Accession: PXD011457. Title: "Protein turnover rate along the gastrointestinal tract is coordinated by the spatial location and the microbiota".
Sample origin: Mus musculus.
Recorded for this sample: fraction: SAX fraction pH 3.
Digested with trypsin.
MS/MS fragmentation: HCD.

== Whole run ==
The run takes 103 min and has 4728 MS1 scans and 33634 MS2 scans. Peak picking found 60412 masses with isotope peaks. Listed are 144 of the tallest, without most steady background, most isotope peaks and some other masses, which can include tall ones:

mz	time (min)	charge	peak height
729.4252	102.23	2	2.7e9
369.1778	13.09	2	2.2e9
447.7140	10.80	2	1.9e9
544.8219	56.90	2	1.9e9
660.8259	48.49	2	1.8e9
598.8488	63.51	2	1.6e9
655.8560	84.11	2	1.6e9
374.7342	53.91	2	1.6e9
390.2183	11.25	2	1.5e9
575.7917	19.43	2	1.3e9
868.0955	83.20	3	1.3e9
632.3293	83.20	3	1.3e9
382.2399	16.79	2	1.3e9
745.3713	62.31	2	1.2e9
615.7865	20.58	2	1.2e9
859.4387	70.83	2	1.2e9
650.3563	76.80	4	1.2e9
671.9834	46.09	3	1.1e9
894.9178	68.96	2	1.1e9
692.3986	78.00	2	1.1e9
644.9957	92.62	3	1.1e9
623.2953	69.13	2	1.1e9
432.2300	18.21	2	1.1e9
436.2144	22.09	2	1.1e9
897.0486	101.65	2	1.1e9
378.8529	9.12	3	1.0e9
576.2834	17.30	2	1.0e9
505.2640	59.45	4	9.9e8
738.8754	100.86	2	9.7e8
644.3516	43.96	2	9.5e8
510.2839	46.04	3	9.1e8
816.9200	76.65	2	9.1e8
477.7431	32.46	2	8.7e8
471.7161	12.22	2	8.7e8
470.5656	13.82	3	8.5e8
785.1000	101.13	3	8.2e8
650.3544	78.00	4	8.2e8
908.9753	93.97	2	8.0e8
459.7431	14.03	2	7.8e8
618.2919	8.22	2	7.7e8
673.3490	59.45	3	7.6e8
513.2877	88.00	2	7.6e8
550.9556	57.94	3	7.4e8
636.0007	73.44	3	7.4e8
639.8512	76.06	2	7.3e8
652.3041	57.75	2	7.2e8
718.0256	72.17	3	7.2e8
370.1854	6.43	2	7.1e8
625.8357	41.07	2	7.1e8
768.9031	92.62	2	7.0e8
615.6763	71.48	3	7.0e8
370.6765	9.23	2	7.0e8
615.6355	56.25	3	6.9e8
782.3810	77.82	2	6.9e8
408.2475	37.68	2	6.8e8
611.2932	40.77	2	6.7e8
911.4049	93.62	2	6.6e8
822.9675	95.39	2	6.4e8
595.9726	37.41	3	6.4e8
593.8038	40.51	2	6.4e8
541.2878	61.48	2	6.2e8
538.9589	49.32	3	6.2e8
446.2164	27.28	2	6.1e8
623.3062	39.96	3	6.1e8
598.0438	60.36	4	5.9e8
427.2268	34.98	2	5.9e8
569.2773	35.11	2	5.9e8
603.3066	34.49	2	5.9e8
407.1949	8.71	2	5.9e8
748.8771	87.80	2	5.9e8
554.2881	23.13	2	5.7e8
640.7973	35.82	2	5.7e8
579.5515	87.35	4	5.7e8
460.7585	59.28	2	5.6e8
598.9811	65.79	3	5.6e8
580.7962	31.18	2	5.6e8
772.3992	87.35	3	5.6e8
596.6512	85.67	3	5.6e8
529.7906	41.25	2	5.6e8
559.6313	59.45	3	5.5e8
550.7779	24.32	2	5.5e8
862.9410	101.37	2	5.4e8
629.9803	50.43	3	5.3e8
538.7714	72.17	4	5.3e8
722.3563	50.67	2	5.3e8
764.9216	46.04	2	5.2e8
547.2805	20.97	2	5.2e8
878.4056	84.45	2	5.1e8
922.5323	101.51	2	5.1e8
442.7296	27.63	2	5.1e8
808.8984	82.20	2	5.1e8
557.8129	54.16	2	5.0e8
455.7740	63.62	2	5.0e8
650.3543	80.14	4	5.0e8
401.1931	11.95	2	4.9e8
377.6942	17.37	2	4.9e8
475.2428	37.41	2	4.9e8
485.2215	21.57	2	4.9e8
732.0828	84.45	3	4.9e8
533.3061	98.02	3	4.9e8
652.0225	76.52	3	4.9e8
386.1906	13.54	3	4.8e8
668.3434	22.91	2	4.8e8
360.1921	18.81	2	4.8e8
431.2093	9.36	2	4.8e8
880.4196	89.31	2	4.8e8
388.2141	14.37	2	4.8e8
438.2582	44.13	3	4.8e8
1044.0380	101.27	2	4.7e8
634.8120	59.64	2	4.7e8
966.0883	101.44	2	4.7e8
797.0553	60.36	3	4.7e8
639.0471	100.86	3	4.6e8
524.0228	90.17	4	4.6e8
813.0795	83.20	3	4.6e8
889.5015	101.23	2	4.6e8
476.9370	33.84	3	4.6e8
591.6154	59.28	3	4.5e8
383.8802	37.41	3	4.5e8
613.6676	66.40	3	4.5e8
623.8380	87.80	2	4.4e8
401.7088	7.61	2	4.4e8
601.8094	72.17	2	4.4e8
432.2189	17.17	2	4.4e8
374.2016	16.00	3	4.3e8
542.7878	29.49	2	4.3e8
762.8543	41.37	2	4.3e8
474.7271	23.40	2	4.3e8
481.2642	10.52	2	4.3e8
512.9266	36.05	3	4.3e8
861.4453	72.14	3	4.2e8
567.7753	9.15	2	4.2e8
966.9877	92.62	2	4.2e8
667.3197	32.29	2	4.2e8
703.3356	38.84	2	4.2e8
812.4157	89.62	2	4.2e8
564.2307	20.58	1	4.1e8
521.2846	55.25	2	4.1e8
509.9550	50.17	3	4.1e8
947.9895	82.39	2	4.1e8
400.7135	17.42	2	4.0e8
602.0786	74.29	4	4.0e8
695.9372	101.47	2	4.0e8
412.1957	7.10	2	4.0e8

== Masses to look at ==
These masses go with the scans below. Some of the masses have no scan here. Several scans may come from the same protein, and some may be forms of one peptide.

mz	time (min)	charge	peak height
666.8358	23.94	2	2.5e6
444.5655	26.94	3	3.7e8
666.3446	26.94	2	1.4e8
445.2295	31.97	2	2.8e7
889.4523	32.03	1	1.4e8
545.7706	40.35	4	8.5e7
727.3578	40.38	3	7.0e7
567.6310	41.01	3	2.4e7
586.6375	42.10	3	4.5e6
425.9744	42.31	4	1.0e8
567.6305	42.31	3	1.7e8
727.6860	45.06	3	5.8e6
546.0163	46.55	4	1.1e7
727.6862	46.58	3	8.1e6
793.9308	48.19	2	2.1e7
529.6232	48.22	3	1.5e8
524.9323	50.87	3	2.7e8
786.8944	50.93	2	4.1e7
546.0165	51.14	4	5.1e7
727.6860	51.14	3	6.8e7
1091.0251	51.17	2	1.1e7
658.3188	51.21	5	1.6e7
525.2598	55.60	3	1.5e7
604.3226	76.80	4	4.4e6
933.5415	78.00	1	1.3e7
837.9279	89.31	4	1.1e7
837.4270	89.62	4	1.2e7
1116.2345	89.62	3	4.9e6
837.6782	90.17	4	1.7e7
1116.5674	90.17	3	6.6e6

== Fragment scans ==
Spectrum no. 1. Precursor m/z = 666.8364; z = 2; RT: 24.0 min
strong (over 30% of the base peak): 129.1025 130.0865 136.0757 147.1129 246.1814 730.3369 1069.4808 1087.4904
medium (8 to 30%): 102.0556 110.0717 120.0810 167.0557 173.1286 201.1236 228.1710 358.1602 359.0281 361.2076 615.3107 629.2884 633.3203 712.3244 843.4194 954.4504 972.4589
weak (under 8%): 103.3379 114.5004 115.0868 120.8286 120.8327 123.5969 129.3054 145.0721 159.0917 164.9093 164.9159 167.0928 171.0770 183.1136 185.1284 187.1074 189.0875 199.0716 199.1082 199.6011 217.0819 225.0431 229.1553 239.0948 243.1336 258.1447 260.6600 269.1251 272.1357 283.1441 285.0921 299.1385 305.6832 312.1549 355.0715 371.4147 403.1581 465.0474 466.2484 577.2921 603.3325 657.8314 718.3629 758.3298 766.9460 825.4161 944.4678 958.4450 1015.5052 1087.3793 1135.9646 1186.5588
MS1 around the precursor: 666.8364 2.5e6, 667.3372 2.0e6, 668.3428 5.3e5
Interpreted peaks:
102.0556: a1
129.1025: y1-18
130.0865: y1-17
147.1129: y1
173.1286: internal SL-28
183.1136: internal SL-18
189.0875: a2
199.0716: b2-18
201.1236: internal SL
217.0819: b2
228.1710: y2-18
229.1553: y2-17
243.1336: internal LE
246.1814: y2
272.1357: internal RN[Deamidated]
312.1549: b3-18
358.1602: internal N[Deamidated]LE
361.2076: y3
603.3325: y5
615.3107: b5
657.8314: parent-18(2+)
712.3244: b6-18
718.3629: y6
730.3369: b6
825.4161: b7-18
843.4194: b7
944.4678: a8
954.4504: b8-18
972.4589: b8
1069.4808: b9-18
1087.4904: b9
1186.5588: b10
Proposed peptides:
* ESLERN[Deamidated]LEDVK (99%)
Protein: Keratin, type I cytoskeletal 20 (Krt20, Q9D312) (or a close relative)

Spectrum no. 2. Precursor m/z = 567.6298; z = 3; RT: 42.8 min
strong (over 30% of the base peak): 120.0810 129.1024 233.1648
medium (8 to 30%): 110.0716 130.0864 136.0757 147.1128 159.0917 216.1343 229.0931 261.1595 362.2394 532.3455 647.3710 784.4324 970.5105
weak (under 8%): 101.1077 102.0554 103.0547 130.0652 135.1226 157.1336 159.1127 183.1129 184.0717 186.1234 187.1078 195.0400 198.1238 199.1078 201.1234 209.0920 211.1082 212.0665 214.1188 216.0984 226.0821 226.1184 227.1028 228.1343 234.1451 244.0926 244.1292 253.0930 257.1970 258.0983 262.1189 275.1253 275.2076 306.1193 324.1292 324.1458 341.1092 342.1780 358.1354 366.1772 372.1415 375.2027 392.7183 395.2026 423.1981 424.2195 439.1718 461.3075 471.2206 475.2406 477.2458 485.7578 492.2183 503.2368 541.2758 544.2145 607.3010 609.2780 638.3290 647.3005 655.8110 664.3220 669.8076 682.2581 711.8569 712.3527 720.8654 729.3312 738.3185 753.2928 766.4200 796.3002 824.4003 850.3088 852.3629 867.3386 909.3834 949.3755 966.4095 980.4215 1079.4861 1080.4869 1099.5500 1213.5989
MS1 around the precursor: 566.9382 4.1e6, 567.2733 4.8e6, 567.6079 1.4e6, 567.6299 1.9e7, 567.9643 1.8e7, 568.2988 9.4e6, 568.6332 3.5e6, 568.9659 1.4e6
Interpreted peaks:
101.1077: Imm-K
102.0554: Imm-E
110.0716: Imm-H
120.0810: Imm-F
129.1024: y1-18
130.0864: y1-17
147.1128: y1
159.0917: Imm-W
159.1127: internal VS-28
187.1078: internal VS
198.1238: internal SK-18
216.0984: internal NE-28
216.1343: internal SK
226.0821: internal NE-18
228.1343: internal IN
229.0931: internal NN
233.1648: a2
244.0926: internal NE
253.0930: internal HD
257.1970: y2-18
261.1595: b2
275.2076: y2
324.1292: internal HDA
324.1458: internal WH
342.1780: internal INN
358.1354: internal NNE
362.2394: y3
375.2027: internal FIN
392.7183: y7(2+)
423.1981: internal HDAV
439.1718: internal WHD
461.3075: y4
471.2206: internal INNE
477.2458: y8-17(2+)
485.7578: y8(2+)
532.3455: y5
541.2758: y9-18(2+)
544.2145: internal NNEW
607.3010: y10(2+)
647.3710: y6
655.8110: y11-17(2+)
664.3220: y11(2+)
711.8569: y12-18(2+)
712.3527: y12-17(2+)
720.8654: y12(2+)
766.4200: y7-18
784.4324: y7
970.5105: y8
1099.5500: y9
1213.5989: y10
Proposed peptides:
* LFINNEWHDAVSKK (99%)
Protein: Aldehyde dehydrogenase X, mitochondrial (Aldh1b1, Q9CZS1)

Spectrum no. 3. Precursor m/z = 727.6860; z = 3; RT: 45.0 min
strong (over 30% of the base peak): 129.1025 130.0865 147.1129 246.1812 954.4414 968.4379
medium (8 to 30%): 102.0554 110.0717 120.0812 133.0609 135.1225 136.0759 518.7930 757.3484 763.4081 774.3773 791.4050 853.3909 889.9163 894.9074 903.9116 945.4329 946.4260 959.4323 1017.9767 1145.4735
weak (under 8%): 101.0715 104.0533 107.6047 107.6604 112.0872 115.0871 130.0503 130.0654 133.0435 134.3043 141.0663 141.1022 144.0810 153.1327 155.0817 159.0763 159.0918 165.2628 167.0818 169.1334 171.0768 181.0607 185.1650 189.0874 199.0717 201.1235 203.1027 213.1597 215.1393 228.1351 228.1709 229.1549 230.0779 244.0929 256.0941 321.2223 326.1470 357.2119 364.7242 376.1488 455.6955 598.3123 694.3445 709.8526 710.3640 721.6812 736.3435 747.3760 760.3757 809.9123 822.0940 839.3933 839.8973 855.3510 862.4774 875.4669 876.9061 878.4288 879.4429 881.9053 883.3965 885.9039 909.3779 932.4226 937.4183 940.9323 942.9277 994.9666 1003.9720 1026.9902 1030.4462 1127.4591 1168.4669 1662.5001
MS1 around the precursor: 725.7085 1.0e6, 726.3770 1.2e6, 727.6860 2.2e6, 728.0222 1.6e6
Interpreted peaks:
102.0554: a1
112.0872: Imm-R-17
129.1025: y1-18
130.0865: y1-17
136.0759: Imm-Y
147.1129: y1
189.0874: a2
199.0717: b2-18
228.1709: y2-18
229.1549: y2-17
230.0779: internal GN[Deamidated]G
246.1812: y2
256.0941: b3-18
357.2119: y3-18
518.7930: y9(2+)
710.3640: y6
721.6812: parent-18(3+)
736.3435: b14(2+)
853.3909: b16(2+)
883.3965: b9-18
894.9074: b17-18(2+)
903.9116: b17(2+)
959.4323: b18-18(2+)
968.4379: b18(2+)
1017.9767: b19(2+)
1030.4462: b10
1127.4591: b11-18
1145.4735: b11
Proposed peptides:
* ESGN[Deamidated]GRELGEDGLRAYTEVK (40%)
Protein: Aldehyde dehydrogenase X, mitochondrial (Aldh1b1, Q9CZS1), if the peptide is right

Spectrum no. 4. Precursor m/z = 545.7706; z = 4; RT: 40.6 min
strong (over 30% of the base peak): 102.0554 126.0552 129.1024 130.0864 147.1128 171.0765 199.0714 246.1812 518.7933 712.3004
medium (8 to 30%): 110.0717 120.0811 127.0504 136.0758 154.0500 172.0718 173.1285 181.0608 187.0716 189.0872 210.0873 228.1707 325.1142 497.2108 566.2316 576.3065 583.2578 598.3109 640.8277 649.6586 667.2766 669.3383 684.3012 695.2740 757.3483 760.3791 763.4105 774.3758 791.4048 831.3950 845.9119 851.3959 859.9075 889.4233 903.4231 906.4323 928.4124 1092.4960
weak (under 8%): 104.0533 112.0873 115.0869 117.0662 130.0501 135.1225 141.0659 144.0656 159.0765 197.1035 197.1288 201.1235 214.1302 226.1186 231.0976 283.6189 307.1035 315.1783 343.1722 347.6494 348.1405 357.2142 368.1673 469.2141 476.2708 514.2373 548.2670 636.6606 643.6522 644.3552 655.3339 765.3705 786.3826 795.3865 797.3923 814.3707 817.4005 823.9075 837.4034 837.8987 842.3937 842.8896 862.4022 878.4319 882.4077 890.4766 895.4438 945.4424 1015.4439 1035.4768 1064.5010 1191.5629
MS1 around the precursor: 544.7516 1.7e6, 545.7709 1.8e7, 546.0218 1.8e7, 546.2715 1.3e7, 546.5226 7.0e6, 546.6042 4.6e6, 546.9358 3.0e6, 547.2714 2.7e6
Interpreted peaks:
102.0554: a1
112.0873: Imm-R-17
129.1024: y1-18
130.0864: y1-17
136.0758: Imm-Y
147.1128: y1
159.0765: internal GE-28
172.0718: internal GN
187.0716: internal GE
189.0872: a2
199.0714: b2-18
214.1302: internal GR
228.1707: y2-18
231.0976: internal TE
246.1812: y2
343.1722: internal GRE
357.2142: y3-18
476.2708: y4
518.7933: y9(2+)
576.3065: y10(2+)
583.2578: b6-18
598.3109: y16(3+)
640.8277: y11(2+)
655.3339: y18(3+)
669.3383: y12(2+)
712.3004: b7-18
882.4077: b9-18
903.4231: b17(2+)
Proposed peptides:
* ESGNGRELGEDGLRAYTEVK (99%)
Protein: Aldehyde dehydrogenase X, mitochondrial (Aldh1b1, Q9CZS1)

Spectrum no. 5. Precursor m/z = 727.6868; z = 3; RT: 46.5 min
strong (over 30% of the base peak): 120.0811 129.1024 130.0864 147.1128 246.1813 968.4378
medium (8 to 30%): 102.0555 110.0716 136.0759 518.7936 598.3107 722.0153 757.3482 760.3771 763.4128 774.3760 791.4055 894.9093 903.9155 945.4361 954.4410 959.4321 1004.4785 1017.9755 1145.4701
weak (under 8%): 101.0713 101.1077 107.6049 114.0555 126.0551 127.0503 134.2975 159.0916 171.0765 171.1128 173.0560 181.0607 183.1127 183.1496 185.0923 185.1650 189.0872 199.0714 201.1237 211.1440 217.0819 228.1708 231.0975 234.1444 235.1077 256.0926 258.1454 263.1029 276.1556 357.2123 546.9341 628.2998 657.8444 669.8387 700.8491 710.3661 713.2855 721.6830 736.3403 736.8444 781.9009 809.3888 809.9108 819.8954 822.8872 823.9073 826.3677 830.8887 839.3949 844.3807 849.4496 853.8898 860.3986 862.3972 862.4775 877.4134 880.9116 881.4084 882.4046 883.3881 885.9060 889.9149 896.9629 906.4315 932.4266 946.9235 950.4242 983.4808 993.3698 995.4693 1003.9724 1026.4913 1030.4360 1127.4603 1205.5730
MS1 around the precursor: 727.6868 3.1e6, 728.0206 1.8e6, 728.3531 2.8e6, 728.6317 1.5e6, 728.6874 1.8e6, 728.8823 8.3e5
Relative to scan 4, the neutral mass is about 0.99 Da heavier. The peaks in common include that scan's y1, y2 and y9(2+). Moved by the same mass, divided by the ion's charge: scan 4's b17(2+) to 903.9155.
Interpreted peaks:
101.1077: Imm-K
102.0555: a1
129.1024: y1-18
130.0864: y1-17
136.0759: Imm-Y
147.1128: y1
171.1128: internal LG
173.0560: internal GN[Deamidated]
189.0872: a2
199.0714: b2-18
217.0819: b2
228.1708: y2-18
231.0975: internal TE
235.1077: internal AY
246.1813: y2
256.0926: b3-18
357.2123: y3-18
518.7936: y9(2+)
710.3661: y6
713.2855: b7-18
721.6830: parent-18(3+)
722.0153: parent-17(3+)
736.3403: b14(2+)
736.8444: b14(2+) M+1
826.3677: b8-18
844.3807: b8
849.4496: y7-17
883.3881: b9-18
894.9093: b17-18(2+)
896.9629: y16(2+)
903.9155: b17(2+)
959.4321: b18-18(2+)
968.4378: b18(2+)
1017.9755: b19(2+)
1030.4360: b10
1127.4603: b11-18
1145.4701: b11
Proposed peptides:
* ESGN[Deamidated]GRELGEDGLRAYTEVK (98%)
Protein: Aldehyde dehydrogenase X, mitochondrial (Aldh1b1, Q9CZS1)

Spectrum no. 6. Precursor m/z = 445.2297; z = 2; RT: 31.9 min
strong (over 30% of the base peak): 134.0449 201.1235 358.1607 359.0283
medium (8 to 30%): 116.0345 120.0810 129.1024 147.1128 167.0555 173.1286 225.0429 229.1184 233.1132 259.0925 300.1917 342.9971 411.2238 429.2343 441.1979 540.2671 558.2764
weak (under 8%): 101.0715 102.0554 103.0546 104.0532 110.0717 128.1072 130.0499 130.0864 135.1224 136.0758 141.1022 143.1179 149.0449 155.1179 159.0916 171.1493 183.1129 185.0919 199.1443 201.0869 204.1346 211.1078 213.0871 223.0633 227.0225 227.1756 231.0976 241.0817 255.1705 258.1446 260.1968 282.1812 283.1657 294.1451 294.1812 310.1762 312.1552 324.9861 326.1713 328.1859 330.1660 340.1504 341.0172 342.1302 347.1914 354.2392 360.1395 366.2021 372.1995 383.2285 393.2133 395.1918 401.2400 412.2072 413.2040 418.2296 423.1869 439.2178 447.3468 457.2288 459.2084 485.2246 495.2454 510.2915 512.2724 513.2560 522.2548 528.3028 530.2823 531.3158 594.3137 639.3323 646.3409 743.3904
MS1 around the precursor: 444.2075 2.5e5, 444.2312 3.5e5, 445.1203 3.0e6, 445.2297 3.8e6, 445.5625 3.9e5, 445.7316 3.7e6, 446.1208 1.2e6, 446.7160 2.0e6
Interpreted peaks:
102.0554: Imm-E
116.0345: y1-18
134.0449: y1
173.1286: a2
183.1129: b2-18
201.1235: b2
233.1132: y2
282.1812: b3-18
300.1917: b3
310.1762: internal VVE-18
328.1859: internal VVE
340.1504: internal VEE-18
358.1607: internal VEE
401.2400: a4
411.2238: b4-18
429.2343: b4
457.2288: internal VVEE
530.2823: a5
540.2671: b5-18
558.2764: b5
639.3323: b6-18
Proposed peptides:
* TVVEEVVD (99%)
Protein: Keratin, type I cytoskeletal 20 (Krt20, Q9D312) (or a close relative)

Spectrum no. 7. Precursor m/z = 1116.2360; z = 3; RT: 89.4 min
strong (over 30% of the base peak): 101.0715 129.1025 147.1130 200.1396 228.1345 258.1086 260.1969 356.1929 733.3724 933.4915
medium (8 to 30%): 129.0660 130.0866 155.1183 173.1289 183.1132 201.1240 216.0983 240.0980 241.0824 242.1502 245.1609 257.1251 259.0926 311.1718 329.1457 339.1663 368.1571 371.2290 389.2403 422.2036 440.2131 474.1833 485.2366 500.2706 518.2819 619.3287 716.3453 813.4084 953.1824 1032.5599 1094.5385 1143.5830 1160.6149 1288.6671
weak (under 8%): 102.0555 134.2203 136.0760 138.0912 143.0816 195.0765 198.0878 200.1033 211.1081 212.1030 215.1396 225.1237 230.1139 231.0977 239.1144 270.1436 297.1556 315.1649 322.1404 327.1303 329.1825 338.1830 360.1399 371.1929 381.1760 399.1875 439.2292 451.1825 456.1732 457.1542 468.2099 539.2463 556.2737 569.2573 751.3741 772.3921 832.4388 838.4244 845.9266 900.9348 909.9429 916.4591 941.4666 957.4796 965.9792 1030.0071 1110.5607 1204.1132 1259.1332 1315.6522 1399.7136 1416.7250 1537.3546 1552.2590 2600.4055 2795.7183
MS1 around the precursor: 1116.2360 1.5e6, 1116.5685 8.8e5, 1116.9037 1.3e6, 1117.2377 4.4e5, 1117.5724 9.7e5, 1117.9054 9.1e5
Interpreted peaks:
101.0715: Imm-Q
102.0555: Imm-E
129.1025: y1-18
130.0866: y1-17
147.1130: y1
173.1289: internal VT-28
183.1132: internal VT-18
198.0878: internal QS-18
200.1396: a2
201.1240: internal VT
211.1081: b2-17
212.1030: internal QT-18
215.1396: internal TL
216.0983: internal QS
228.1345: b2
230.1139: internal QT
231.0977: internal TE
240.0980: internal QE-18
241.0824: internal EE-18
242.1502: internal LQ
257.1251: internal QQ
258.1086: internal QE
259.0926: internal EE
260.1969: y2
297.1556: internal TVN-18
311.1718: internal EAK-18
315.1649: internal TVN
329.1457: internal QEA
329.1825: internal EAK
338.1830: b3-18
339.1663: b3-17
356.1929: b3
360.1399: internal TEE
371.1929: internal LQE
371.2290: y3-18
389.2403: y3
468.2099: b4-17
474.1833: internal NTEE
485.2366: b4
500.2706: y4-18
518.2819: y4
539.2463: b5-17
556.2737: b5
619.3287: y5
716.3453: y6-17
733.3724: y6
751.3741: b12(2+)
813.4084: b7
832.4388: y7
900.9348: b15-17(2+)
916.4591: y8-17
933.4915: y8
941.4666: b8
957.4796: b16-17(2+)
965.9792: b16(2+)
1030.0071: b17(2+)
1032.5599: y9
1110.5607: parent-17(3+)
1143.5830: y10-17
1160.6149: y10
1259.1332: y21-17(2+)
1288.6671: y11
1399.7136: y12-17
1416.7250: y12
Proposed peptides:
* NLQEAKEQFERQSQTLQQQVTVNTEELK (99%)
Protein: Keratin, type I cytoskeletal 20 (Krt20, Q9D312) (or a close relative)

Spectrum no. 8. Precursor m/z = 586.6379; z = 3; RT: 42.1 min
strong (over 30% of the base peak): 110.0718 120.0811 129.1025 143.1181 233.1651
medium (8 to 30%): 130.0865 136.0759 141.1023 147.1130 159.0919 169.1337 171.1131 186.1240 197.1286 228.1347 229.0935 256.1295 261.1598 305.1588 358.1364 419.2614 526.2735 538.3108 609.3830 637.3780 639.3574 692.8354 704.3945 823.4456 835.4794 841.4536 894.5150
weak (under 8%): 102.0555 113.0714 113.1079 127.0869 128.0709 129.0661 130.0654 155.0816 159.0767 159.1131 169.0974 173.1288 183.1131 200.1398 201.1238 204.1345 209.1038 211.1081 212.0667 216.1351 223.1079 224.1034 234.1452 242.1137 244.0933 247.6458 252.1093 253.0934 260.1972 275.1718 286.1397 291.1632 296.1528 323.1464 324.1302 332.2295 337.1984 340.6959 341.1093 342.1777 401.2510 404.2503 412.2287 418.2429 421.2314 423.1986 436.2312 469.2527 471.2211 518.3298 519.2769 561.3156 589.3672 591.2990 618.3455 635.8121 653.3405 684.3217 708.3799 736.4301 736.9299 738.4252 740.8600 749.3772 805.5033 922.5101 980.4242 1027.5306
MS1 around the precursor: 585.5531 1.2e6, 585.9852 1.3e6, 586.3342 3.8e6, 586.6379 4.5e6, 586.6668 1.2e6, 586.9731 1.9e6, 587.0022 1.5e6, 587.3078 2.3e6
Relative to scan 2, the neutral mass is about 57.02 Da heavier. Recurring here: that scan's b2 and y1. Moved by the same mass: that scan's y2 to 332.2295, y3 to 419.2614, y4 to 518.3298, y5 to 589.3672, y6 to 704.3945.
Interpreted peaks:
102.0555: Imm-E
110.0718: Imm-H
120.0811: Imm-F
129.1025: y1-18
130.0865: y1-17
143.1181: internal AV-28
147.1130: y1
159.0919: Imm-W
171.1131: internal AV
200.1398: internal IN-28
228.1347: internal IN
229.0935: internal NN
233.1651: a2
244.0933: internal NE
253.0934: internal HD
261.1598: b2
286.1397: internal DAV
324.1302: internal HDA
332.2295: y2
342.1777: internal INN
358.1364: internal NNE
401.2510: y3-18
412.2287: y7-18(2+)
419.2614: y3
421.2314: y7(2+)
423.1986: internal HDAV
471.2211: internal INNE
518.3298: y4
589.3672: y5
635.8121: y10(2+)
684.3217: y11-17(2+)
692.8354: y11(2+)
704.3945: y6
740.8600: y12-17(2+)
749.3772: y12(2+)
823.4456: y7-18
841.4536: y7
1027.5306: y8
Proposed peptides:
* LFINNEWHDAVSK[Carbamidomethyl]K (75%)
Protein: Aldehyde dehydrogenase X, mitochondrial (Aldh1b1, Q9CZS1), if the peptide is right

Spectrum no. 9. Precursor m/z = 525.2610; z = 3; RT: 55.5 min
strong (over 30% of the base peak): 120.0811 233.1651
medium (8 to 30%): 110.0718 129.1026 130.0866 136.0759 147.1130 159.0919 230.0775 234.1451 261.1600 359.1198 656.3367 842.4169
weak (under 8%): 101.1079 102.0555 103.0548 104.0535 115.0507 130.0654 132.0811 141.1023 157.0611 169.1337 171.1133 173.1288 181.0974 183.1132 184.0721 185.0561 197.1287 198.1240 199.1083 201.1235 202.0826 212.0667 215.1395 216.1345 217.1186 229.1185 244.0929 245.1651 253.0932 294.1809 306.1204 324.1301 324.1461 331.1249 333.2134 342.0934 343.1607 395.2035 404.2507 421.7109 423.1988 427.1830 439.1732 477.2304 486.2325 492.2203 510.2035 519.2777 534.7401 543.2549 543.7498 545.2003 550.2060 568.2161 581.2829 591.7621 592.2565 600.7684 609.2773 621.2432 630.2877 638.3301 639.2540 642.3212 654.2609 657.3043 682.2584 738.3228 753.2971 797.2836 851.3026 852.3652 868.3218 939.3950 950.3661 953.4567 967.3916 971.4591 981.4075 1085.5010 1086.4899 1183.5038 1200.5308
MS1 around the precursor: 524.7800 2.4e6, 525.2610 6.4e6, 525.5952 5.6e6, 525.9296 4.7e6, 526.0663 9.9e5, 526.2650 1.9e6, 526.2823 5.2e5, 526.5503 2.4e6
Against scan 2, the neutral mass is about 127.11 Da lighter. Shared peaks include scan 2's b2 and y1. Shifted by that mass, divided by the ion's charge: scan 2's y11(2+) to 600.7684 (y10(2+) here), y12(2+) to 657.3043 (y11(2+) here).
Interpreted peaks:
101.1079: Imm-K
102.0555: Imm-E
110.0718: Imm-H
120.0811: Imm-F
129.1026: y1-18
130.0866: y1-17
147.1130: y1
159.0919: Imm-W
171.1133: internal AV
201.1235: internal IN[Deamidated]-28
202.0826: internal N[Deamidated]N-28
216.1345: y2-18
217.1186: y2-17
229.1185: internal IN[Deamidated]
230.0775: internal N[Deamidated]N
233.1651: a2
234.1451: y2
244.0929: internal NE
253.0932: internal HD
261.1600: b2
324.1301: internal HDA
324.1461: internal WH
333.2134: y3
343.1607: internal IN[Deamidated]N
359.1198: internal N[Deamidated]NE
404.2507: y4
421.7109: y7(2+)
423.1988: internal HDAV
439.1732: internal WHD
477.2304: y8-18(2+)
486.2325: y8(2+)
519.2777: y5
534.7401: y9-17(2+)
543.2549: y9(2+)
545.2003: internal N[Deamidated]NEW
568.2161: internal EWHD
591.7621: y10-18(2+)
592.2565: y10-17(2+)
600.7684: y10(2+)
638.3301: y6-18
656.3367: y6
657.3043: y11(2+)
842.4169: y7
953.4567: y8-18
971.4591: y8
1085.5010: y9
1183.5038: y10-17
1200.5308: y10
Proposed peptides:
* LFIN[Deamidated]NEWHDAVSK (55%)
* LFINN[Deamidated]EWHDAVSK (40%)
The peaks do not settle the modification site.
Protein: Aldehyde dehydrogenase X, mitochondrial (Aldh1b1, Q9CZS1)

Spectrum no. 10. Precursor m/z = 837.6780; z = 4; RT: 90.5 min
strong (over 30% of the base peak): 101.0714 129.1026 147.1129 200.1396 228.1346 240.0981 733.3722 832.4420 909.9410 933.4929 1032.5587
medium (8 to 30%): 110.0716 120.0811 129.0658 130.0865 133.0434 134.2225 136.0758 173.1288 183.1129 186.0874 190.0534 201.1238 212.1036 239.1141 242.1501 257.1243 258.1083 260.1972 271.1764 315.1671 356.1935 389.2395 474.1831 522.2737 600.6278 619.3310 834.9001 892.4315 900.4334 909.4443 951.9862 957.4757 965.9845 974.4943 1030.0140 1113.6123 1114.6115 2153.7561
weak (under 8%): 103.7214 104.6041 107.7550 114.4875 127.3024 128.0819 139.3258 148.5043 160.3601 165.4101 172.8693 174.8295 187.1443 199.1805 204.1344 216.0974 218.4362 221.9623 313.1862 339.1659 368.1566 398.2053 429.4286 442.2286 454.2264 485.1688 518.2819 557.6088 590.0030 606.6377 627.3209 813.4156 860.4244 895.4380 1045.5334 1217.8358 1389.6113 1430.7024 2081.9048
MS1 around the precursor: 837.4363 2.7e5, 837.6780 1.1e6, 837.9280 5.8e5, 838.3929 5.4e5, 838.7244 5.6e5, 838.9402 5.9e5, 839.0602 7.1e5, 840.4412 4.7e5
Interpreted peaks:
101.0714: Imm-Q
120.0811: Imm-F
129.1026: y1-18
130.0865: y1-17
147.1129: y1
173.1288: internal VT-28
183.1129: internal VT-18
200.1396: a2
201.1238: internal VT
216.0974: internal QS
228.1346: b2
240.0981: internal QE-18
242.1501: internal LQ
257.1243: internal QQ
258.1083: internal QE
260.1972: y2
315.1671: internal TVN
339.1659: b3-17
356.1935: b3
389.2395: y3
398.2053: b7-18(2+)
442.2286: internal LQEA
474.1831: internal NTEE
518.2819: y4
606.6377: b15(3+)
619.3310: y5
733.3722: y6
813.4156: b7
832.4420: y7
900.4334: b15-18(2+)
909.4443: b15(2+)
909.9410: b15(2+) M+1
933.4929: y8
957.4757: b16-17(2+)
965.9845: b16(2+)
1030.0140: b17(2+)
1032.5587: y9
Proposed peptides:
* NLQEAKEQFERQSQTLQQQVTVNTEELK picked at isotope +1 (98%)
Protein: Keratin, type I cytoskeletal 20 (Krt20, Q9D312) (or a close relative)

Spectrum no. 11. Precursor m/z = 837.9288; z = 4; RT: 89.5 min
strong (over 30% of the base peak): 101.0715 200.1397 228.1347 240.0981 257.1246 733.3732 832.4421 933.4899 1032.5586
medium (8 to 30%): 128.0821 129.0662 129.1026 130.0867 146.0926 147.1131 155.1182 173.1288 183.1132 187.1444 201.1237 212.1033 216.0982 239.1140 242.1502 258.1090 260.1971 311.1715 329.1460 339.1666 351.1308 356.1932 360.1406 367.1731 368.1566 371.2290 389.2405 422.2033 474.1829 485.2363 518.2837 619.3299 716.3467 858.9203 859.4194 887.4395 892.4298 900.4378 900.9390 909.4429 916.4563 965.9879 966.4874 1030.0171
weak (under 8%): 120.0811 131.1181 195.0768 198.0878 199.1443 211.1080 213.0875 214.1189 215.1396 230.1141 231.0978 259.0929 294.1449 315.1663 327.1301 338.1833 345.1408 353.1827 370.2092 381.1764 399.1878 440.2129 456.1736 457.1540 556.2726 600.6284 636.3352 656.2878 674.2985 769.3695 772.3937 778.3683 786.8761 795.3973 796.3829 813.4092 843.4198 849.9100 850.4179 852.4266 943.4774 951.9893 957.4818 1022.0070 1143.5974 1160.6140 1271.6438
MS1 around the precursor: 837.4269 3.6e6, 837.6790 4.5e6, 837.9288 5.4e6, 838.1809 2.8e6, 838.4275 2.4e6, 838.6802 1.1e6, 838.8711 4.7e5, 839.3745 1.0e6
Interpreted peaks:
101.0715: Imm-Q
120.0811: Imm-F
129.1026: y1-18
130.0867: y1-17
147.1131: y1
173.1288: internal VT-28
183.1132: internal VT-18
187.1444: internal TL-28
198.0878: internal QS-18
200.1397: a2
201.1237: internal VT
211.1080: b2-17
212.1033: internal QT-18
213.0875: internal TE-18
214.1189: internal VN
215.1396: internal TL
216.0982: internal QS
228.1347: b2
230.1141: internal QT
231.0978: internal TE
240.0981: internal QE-18
242.1502: internal LQ
257.1246: internal QQ
258.1090: internal QE
259.0929: internal EE
260.1971: y2
315.1663: internal TVN
327.1301: internal NTE-18
329.1460: internal QEA
338.1833: b3-18
339.1666: b3-17
345.1408: internal NTE
356.1932: b3
360.1406: internal TEE
370.2092: internal LQQ
371.2290: y3-18
389.2405: y3
474.1829: internal NTEE
485.2363: b4
518.2837: y4
556.2726: b5
619.3299: y5
716.3467: y6-17
733.3732: y6
795.3973: b7-18
796.3829: b7-17
813.4092: b7
832.4421: y7
849.9100: b14-18(2+)
850.4179: b14-18(2+) M+1
858.9203: b14(2+)
859.4194: b14(2+) M+1
900.4378: b15-18(2+)
900.9390: b15-17(2+)
909.4429: b15(2+)
916.4563: y8-17
933.4899: y8
965.9879: b16(2+)
966.4874: b16(2+) M+1
1030.0171: b17(2+)
1032.5586: y9
1143.5974: y10-17
1160.6140: y10
1271.6438: y11-17
Proposed peptides:
* NLQEAKEQFERQSQTLQQQVTVNTEELK picked at isotope +2 (98%)
Protein: Keratin, type I cytoskeletal 20 (Krt20, Q9D312) (or a close relative)

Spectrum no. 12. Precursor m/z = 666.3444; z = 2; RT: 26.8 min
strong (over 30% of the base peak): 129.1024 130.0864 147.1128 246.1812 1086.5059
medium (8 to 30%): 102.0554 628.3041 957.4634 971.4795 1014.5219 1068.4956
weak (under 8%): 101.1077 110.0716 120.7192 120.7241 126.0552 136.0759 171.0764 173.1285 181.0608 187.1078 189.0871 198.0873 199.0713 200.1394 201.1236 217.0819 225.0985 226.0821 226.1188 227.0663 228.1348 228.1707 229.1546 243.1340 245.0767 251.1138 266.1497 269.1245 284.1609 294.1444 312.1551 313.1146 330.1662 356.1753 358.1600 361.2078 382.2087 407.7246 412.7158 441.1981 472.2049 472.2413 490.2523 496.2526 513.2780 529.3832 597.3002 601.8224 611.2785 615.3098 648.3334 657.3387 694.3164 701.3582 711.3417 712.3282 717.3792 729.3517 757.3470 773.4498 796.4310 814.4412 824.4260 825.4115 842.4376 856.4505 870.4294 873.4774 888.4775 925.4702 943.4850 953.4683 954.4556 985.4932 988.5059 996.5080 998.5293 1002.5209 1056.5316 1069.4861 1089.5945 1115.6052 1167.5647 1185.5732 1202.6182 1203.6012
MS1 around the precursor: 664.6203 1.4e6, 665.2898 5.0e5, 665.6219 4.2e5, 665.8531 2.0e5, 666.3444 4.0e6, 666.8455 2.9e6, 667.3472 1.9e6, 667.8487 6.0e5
Compared with scan 1, this peptide measures about 0.98 Da lighter. Recurring here: that scan's b2, b5, y1, y2 and y3. Shifted by that mass: that scan's b6 to 729.3517, b7 to 842.4376, b8 to 971.4795, b9 to 1086.5059, b10 to 1185.5732.
Interpreted peaks:
101.1077: Imm-K
102.0554: a1
129.1024: y1-18
130.0864: y1-17
147.1128: y1
173.1285: internal SL-28
189.0871: a2
199.0713: b2-18
200.1394: internal NL-28
201.1236: internal SL
217.0819: b2
227.0663: internal ED-18
228.1348: internal NL
228.1707: y2-18
229.1546: y2-17
243.1340: internal LE
245.0767: internal ED
246.1812: y2
312.1551: b3-18
330.1662: b3
356.1753: b6-18(2+)
358.1600: internal LED
361.2078: y3
412.7158: b7-18(2+)
441.1981: b4-18
472.2049: internal NLED
472.2413: y4-18
490.2523: y4
513.2780: internal LERN
597.3002: b5-18
601.8224: y10(2+)
615.3098: b5
657.3387: parent-18(2+)
701.3582: a6
711.3417: b6-18
712.3282: b6-17
717.3792: y6
729.3517: b6
814.4412: a7
824.4260: b7-18
825.4115: b7-17
842.4376: b7
856.4505: y7-17
873.4774: y7
943.4850: a8
953.4683: b8-18
954.4556: b8-17
971.4795: b8
985.4932: y8-17
1002.5209: y8
1068.4956: b9-18
1069.4861: b9-17
1086.5059: b9
1115.6052: y9
1167.5647: b10-18
1185.5732: b10
Proposed peptides:
* ESLERNLEDVK (99%)
Protein: Keratin, type I cytoskeletal 20 (Krt20, Q9D312) (or a close relative)

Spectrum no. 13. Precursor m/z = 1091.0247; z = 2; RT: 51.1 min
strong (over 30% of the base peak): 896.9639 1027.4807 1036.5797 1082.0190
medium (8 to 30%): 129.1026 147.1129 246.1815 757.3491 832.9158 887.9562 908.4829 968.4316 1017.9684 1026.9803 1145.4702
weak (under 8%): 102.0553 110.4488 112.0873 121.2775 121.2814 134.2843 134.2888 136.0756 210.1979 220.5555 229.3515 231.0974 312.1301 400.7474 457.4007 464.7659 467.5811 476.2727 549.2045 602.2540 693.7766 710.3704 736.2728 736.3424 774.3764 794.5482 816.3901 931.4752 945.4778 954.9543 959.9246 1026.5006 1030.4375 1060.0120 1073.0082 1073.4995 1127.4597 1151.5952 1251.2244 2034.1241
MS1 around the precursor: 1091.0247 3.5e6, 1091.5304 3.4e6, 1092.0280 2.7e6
The same neutral mass as scan 5, at another charge, but 5 min later. The peaks in common include that scan's b11, b14(2+), b18(2+), b19(2+), y1, y2, y6 and y16(2+).
Interpreted peaks:
102.0553: a1
112.0873: Imm-R-17
129.1026: y1-18
136.0756: Imm-Y
147.1129: y1
231.0974: internal TE
246.1815: y2
476.2727: y4
602.2540: b6
710.3704: y6
736.3424: b14(2+)
887.9562: y16-18(2+)
896.9639: y16(2+)
945.4778: y17-18(2+)
959.9246: b18-17(2+)
968.4316: b18(2+)
1017.9684: b19(2+)
1026.5006: y19(2+)
1030.4375: b10
1036.5797: y9
1082.0190: parent-18(2+)
1127.4597: b11-18
1145.4702: b11
1151.5952: y10
Proposed peptides:
* ESGN[Deamidated]GRELGEDGLRAYTEVK (90%)
Protein: Aldehyde dehydrogenase X, mitochondrial (Aldh1b1, Q9CZS1)

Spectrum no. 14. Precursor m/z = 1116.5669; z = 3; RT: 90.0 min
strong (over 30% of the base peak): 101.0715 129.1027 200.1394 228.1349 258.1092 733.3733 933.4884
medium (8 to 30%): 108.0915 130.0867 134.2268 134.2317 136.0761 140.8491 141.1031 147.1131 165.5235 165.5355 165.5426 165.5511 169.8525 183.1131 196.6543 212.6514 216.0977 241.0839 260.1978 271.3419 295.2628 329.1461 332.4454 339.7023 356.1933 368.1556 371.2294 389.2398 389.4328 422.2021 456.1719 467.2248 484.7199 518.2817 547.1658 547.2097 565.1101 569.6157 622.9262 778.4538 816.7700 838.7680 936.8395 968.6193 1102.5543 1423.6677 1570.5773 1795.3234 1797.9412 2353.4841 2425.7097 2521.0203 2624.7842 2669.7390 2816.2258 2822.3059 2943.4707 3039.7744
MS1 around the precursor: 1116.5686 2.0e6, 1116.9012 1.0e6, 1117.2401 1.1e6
Interpreted peaks:
101.0715: Imm-Q
129.1027: y1-18
130.0867: y1-17
147.1131: y1
200.1394: a2
228.1349: b2
260.1978: y2
329.1461: internal QEA
356.1933: b3
371.2294: y3-18
389.2398: y3
467.2248: b4-18
518.2817: y4
733.3733: y6
933.4884: y8
Proposed peptides:
* NLQEAKEQFERQSQTLQQQVTVNTEELK picked at isotope +1 (75%)
Protein: Keratin, type I cytoskeletal 20 (Krt20, Q9D312) (or a close relative), if the peptide is right

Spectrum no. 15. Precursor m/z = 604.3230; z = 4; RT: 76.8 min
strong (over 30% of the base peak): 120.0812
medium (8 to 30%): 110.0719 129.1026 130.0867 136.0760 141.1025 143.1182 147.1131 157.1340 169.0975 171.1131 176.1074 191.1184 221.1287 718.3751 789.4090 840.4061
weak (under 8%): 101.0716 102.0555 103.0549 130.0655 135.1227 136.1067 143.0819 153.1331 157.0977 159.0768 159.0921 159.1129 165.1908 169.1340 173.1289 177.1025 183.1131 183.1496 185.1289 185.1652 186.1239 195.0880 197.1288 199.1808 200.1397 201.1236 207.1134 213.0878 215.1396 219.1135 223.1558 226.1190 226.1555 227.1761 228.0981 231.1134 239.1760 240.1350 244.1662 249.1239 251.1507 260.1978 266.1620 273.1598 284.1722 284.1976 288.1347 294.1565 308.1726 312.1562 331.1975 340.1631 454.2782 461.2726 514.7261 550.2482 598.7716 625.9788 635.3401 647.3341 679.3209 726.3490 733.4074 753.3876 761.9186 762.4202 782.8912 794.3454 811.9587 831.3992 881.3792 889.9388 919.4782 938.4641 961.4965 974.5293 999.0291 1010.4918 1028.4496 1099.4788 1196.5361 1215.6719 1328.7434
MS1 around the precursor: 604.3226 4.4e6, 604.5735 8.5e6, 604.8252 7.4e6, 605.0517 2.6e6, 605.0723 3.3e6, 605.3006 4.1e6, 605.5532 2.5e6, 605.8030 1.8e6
Interpreted peaks:
101.0716: Imm-Q
102.0555: Imm-E
110.0719: Imm-H
120.0812: Imm-F
129.1026: y1-18
130.0867: y1-17
143.0819: internal AA
143.1182: a2
147.1131: y1
157.0977: internal VG
159.0768: internal TG
171.1131: b2
191.1184: internal AF-28
195.0880: internal GH
199.1808: internal LI-28
219.1135: internal AF
221.1287: internal FT-28
223.1558: internal HL-28
227.1761: internal LI
231.1134: internal FT-18
249.1239: internal FT
251.1507: internal HL
260.1978: y2
294.1565: internal VGH
308.1726: internal GHL
461.2726: y4
647.3341: y6
718.3751: y7
733.4074: y13(2+)
761.9186: y14(2+)
762.4202: y14(2+) M+1
789.4090: y8
961.4965: y18-17(2+)
974.5293: y9
1215.6719: y11
1328.7434: y12
Proposed peptides:
* VAFTGSTEVGHLIQK[Carbamidomethyl]AAGESNLK (90%)
Protein: Aldehyde dehydrogenase X, mitochondrial (Aldh1b1, Q9CZS1)

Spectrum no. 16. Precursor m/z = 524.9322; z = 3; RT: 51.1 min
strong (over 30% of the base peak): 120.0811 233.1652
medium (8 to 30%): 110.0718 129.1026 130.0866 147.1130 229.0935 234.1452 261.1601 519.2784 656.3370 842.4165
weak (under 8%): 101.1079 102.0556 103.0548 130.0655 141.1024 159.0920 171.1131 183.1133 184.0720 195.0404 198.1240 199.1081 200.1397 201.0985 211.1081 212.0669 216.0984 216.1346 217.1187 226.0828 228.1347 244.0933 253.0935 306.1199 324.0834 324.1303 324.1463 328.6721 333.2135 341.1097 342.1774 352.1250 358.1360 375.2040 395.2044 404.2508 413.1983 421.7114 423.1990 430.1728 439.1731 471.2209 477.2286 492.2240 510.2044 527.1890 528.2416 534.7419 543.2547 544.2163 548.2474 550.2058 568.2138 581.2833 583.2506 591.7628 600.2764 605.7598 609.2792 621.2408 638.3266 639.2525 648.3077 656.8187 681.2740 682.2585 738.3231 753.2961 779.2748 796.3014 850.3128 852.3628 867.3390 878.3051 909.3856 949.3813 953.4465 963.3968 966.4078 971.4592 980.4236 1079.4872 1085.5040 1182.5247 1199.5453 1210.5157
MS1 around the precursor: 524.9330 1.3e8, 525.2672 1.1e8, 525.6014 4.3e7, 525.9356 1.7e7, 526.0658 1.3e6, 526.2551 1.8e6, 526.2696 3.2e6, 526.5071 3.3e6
Relative to scan 2, this peptide measures about 128.09 Da lighter. Recurring here: that scan's b2 and y1. Shifted by that mass: scan 2's y3 to 234.1452 (y2 here), y4 to 333.2135 (y3 here), y5 to 404.2508 (y4 here), y6 to 519.2784 (y5 here), y7 to 656.3370 (y6 here).
Interpreted peaks:
101.1079: Imm-K
102.0556: Imm-E
110.0718: Imm-H
120.0811: Imm-F
129.1026: y1-18
130.0866: y1-17
147.1130: y1
159.0920: Imm-W
171.1131: internal AV
200.1397: internal IN-28
201.0985: internal NN-28
216.0984: internal NE-28
216.1346: y2-18
217.1187: y2-17
226.0828: internal NE-18
228.1347: internal IN
229.0935: internal NN
233.1652: a2
234.1452: y2
244.0933: internal NE
253.0935: internal HD
261.1601: b2
324.1303: internal HDA
324.1463: internal WH
328.6721: y6(2+)
333.2135: y3
342.1774: internal INN
358.1360: internal NNE
375.2040: internal FIN
404.2508: y4
413.1983: y7-17(2+)
421.7114: y7(2+)
423.1990: internal HDAV
430.1728: internal NEW
439.1731: internal WHD
471.2209: internal INNE
477.2286: y8-18(2+)
519.2784: y5
534.7419: y9-17(2+)
543.2547: y9(2+)
544.2163: internal NNEW
568.2138: internal EWHD
591.7628: y10-17(2+)
600.2764: y10(2+)
638.3266: y6-18
648.3077: y11-17(2+)
656.3370: y6
656.8187: y11(2+)
842.4165: y7
953.4465: y8-18
971.4592: y8
1085.5040: y9
1182.5247: y10-17
1199.5453: y10
Proposed peptides:
* LFINNEWHDAVSK (99%)
Protein: Aldehyde dehydrogenase X, mitochondrial (Aldh1b1, Q9CZS1)

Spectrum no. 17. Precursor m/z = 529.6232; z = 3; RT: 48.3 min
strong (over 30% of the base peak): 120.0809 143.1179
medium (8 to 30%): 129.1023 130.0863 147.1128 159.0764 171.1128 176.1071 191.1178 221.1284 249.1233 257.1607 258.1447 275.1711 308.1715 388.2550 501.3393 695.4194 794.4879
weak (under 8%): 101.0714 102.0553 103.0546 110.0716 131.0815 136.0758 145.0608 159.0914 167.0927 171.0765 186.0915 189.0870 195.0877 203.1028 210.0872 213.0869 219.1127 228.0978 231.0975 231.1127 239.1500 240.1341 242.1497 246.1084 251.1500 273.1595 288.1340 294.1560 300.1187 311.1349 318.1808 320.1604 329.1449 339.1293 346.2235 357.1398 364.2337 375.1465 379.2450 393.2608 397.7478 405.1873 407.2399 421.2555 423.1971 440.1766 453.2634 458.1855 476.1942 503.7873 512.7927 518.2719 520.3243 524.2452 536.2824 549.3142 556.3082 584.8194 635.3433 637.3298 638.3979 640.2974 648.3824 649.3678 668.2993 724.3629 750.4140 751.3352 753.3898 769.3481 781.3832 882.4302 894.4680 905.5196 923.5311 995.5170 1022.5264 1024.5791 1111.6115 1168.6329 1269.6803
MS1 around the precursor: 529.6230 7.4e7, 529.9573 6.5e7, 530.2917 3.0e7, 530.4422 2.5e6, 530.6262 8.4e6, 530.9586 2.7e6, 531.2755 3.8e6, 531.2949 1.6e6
Against scan 15, the neutral mass is about 827.42 Da lighter. The peaks in common include that scan's b2 and y1. Moved by the same mass: that scan's y11 to 388.2550 (y3 here), y12 to 501.3393 (y4 here).
Interpreted peaks:
101.0714: Imm-Q
102.0553: Imm-E
110.0716: Imm-H
120.0809: Imm-F
129.1023: y1-18
130.0863: y1-17
131.0815: internal TG-28
143.1179: a2
145.0608: internal GS
147.1128: y1
159.0764: internal TG
167.0927: internal GH-28
171.0765: internal ST-18
171.1128: b2
189.0870: internal ST
191.1178: internal AF-28
195.0877: internal GH
203.1028: internal TE-28
213.0869: internal TE-18
219.1127: internal AF
221.1284: internal FT-28
228.0978: internal TGS-18
231.0975: internal TE
231.1127: internal FT-18
242.1497: internal IQ
246.1084: internal TGS
249.1233: internal FT
251.1500: internal HL
257.1607: y2-18
258.1447: y2-17
275.1711: y2
294.1560: internal VGH
308.1715: internal GHL
318.1808: b3
320.1604: internal AFT
364.2337: internal HLI
388.2550: y3
397.7478: y7(2+)
407.2399: internal VGHL
421.2555: internal GHLI
423.1971: internal EVGH
453.2634: y8-18(2+)
501.3393: y4
503.7873: y9-18(2+)
512.7927: y9(2+)
556.3082: y10(2+)
584.8194: y11(2+)
635.3433: y12(2+)
638.3979: y5
695.4194: y6
794.4879: y7
905.5196: y8-18
923.5311: y8
1024.5791: y9
1111.6115: y10
1168.6329: y11
1269.6803: y12
Proposed peptides:
* VAFTGSTEVGHLIQK (99%)
Protein: Aldehyde dehydrogenase X, mitochondrial (Aldh1b1, Q9CZS1)

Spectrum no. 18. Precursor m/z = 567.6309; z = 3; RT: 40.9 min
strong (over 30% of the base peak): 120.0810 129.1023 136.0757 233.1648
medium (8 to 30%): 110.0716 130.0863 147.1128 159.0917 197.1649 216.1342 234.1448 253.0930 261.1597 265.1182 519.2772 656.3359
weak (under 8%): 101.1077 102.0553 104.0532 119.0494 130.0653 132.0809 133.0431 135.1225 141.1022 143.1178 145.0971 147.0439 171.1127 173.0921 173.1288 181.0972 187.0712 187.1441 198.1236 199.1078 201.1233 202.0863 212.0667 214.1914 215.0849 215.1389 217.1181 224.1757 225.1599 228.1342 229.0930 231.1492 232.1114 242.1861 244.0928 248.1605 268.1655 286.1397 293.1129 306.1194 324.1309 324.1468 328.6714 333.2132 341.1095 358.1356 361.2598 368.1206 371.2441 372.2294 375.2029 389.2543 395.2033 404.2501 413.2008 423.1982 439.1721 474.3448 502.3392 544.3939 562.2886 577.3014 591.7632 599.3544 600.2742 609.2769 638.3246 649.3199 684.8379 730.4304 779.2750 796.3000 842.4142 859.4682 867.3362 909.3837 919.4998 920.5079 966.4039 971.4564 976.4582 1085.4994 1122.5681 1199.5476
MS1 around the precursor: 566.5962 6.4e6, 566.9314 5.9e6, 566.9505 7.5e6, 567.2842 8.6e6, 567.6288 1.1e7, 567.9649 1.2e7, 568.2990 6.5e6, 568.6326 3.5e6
Against scan 16, this peptide measures about 128.10 Da heavier. Recurring here: that scan's y5, y6, y6(2+), y7, y8, y9, y10 and y10(2+). Shifted by that mass: scan 16's b2 to 389.2543 (b3 here).
Interpreted peaks:
101.1077: a1
102.0553: Imm-E
110.0716: Imm-H
120.0810: Imm-F
129.1023: y1-18
130.0863: y1-17
147.1128: y1
159.0917: Imm-W
214.1914: a2
216.1342: y2-18
217.1181: y2-17
224.1757: b2-18
225.1599: b2-17
234.1448: y2
242.1861: b2
286.1397: internal DAV
324.1309: internal HDA
328.6714: y6(2+)
333.2132: y3
358.1356: internal NNE
361.2598: a3
371.2441: b3-18
372.2294: b3-17
375.2029: internal FIN
389.2543: b3
404.2501: y4
413.2008: y7-17(2+)
423.1982: internal HDAV
439.1721: internal WHD
474.3448: a4
502.3392: b4
519.2772: y5
591.7632: y10-17(2+)
599.3544: b5-17
600.2742: y10(2+)
638.3246: y6-18
649.3199: b10(2+)
656.3359: y6
684.8379: b11(2+)
730.4304: b6
842.4142: y7
859.4682: b7
971.4564: y8
1085.4994: y9
1199.5476: y10
Proposed peptides:
* KLFINNEWHDAVSK (99%)
Protein: Aldehyde dehydrogenase X, mitochondrial (Aldh1b1, Q9CZS1)

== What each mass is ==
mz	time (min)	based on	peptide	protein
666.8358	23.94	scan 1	ESLERN[Deamidated]LEDVK	Krt20 (or a close relative)
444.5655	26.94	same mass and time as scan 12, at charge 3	ESLERNLEDVK	Krt20 (or a close relative)
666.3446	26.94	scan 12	ESLERNLEDVK	Krt20 (or a close relative)
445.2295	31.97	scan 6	TVVEEVVD	Krt20 (or a close relative)
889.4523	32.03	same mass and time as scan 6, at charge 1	TVVEEVVD	Krt20 (or a close relative)
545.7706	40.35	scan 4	ESGNGRELGEDGLRAYTEVK	Aldh1b1
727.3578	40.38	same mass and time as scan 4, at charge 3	ESGNGRELGEDGLRAYTEVK	Aldh1b1
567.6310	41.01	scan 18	KLFINNEWHDAVSK	Aldh1b1
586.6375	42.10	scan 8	LFINNEWHDAVSK[Carbamidomethyl]K (uncertain)	Aldh1b1, if the peptide is right
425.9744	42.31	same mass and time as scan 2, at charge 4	LFINNEWHDAVSKK	Aldh1b1
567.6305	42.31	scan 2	LFINNEWHDAVSKK	Aldh1b1
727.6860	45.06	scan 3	ESGN[Deamidated]GRELGEDGLRAYTEVK (only a guess)	Aldh1b1, if the peptide is right
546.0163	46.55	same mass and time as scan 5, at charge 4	ESGN[Deamidated]GRELGEDGLRAYTEVK	Aldh1b1
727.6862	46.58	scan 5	ESGN[Deamidated]GRELGEDGLRAYTEVK	Aldh1b1
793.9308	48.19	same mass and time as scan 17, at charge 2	VAFTGSTEVGHLIQK	Aldh1b1
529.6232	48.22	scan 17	VAFTGSTEVGHLIQK	Aldh1b1
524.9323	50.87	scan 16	LFINNEWHDAVSK	Aldh1b1
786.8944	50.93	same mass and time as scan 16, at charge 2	LFINNEWHDAVSK	Aldh1b1
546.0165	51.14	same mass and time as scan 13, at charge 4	ESGN[Deamidated]GRELGEDGLRAYTEVK	Aldh1b1
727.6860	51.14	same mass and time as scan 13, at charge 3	ESGN[Deamidated]GRELGEDGLRAYTEVK	Aldh1b1
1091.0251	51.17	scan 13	ESGN[Deamidated]GRELGEDGLRAYTEVK	Aldh1b1
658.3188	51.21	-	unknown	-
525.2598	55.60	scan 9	LFIN[Deamidated]NEWHDAVSK (site uncertain)	Aldh1b1
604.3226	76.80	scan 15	VAFTGSTEVGHLIQK[Carbamidomethyl]AAGESNLK	Aldh1b1
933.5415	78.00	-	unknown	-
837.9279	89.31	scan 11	NLQEAKEQFERQSQTLQQQVTVNTEELK picked at isotope +2	Krt20 (or a close relative)
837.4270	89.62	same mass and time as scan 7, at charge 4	NLQEAKEQFERQSQTLQQQVTVNTEELK	Krt20 (or a close relative)
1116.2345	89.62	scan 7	NLQEAKEQFERQSQTLQQQVTVNTEELK	Krt20 (or a close relative)
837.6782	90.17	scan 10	NLQEAKEQFERQSQTLQQQVTVNTEELK picked at isotope +1	Krt20 (or a close relative)
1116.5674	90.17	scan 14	NLQEAKEQFERQSQTLQQQVTVNTEELK picked at isotope +1 (uncertain)	Krt20 (or a close relative), if the peptide is right

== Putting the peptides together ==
- Scans 1, 6, 7, 10, 11 and 12: 3 peptides of Keratin, type I cytoskeletal 20 (Krt20, Q9D312). These scans cover residues 260-287, 315-325 and 409-416 of its 431 residues. Scan 14 may belong here too.
- Scans 2, 4, 5, 9, 13, 15, 16, 17 and 18: 6 peptides of Aldehyde dehydrogenase X, mitochondrial (Aldh1b1, Q9CZS1). These scans cover residues 40-54, 260-282 and 489-508 of its 519 residues. Scans 3 and 8 may belong here too.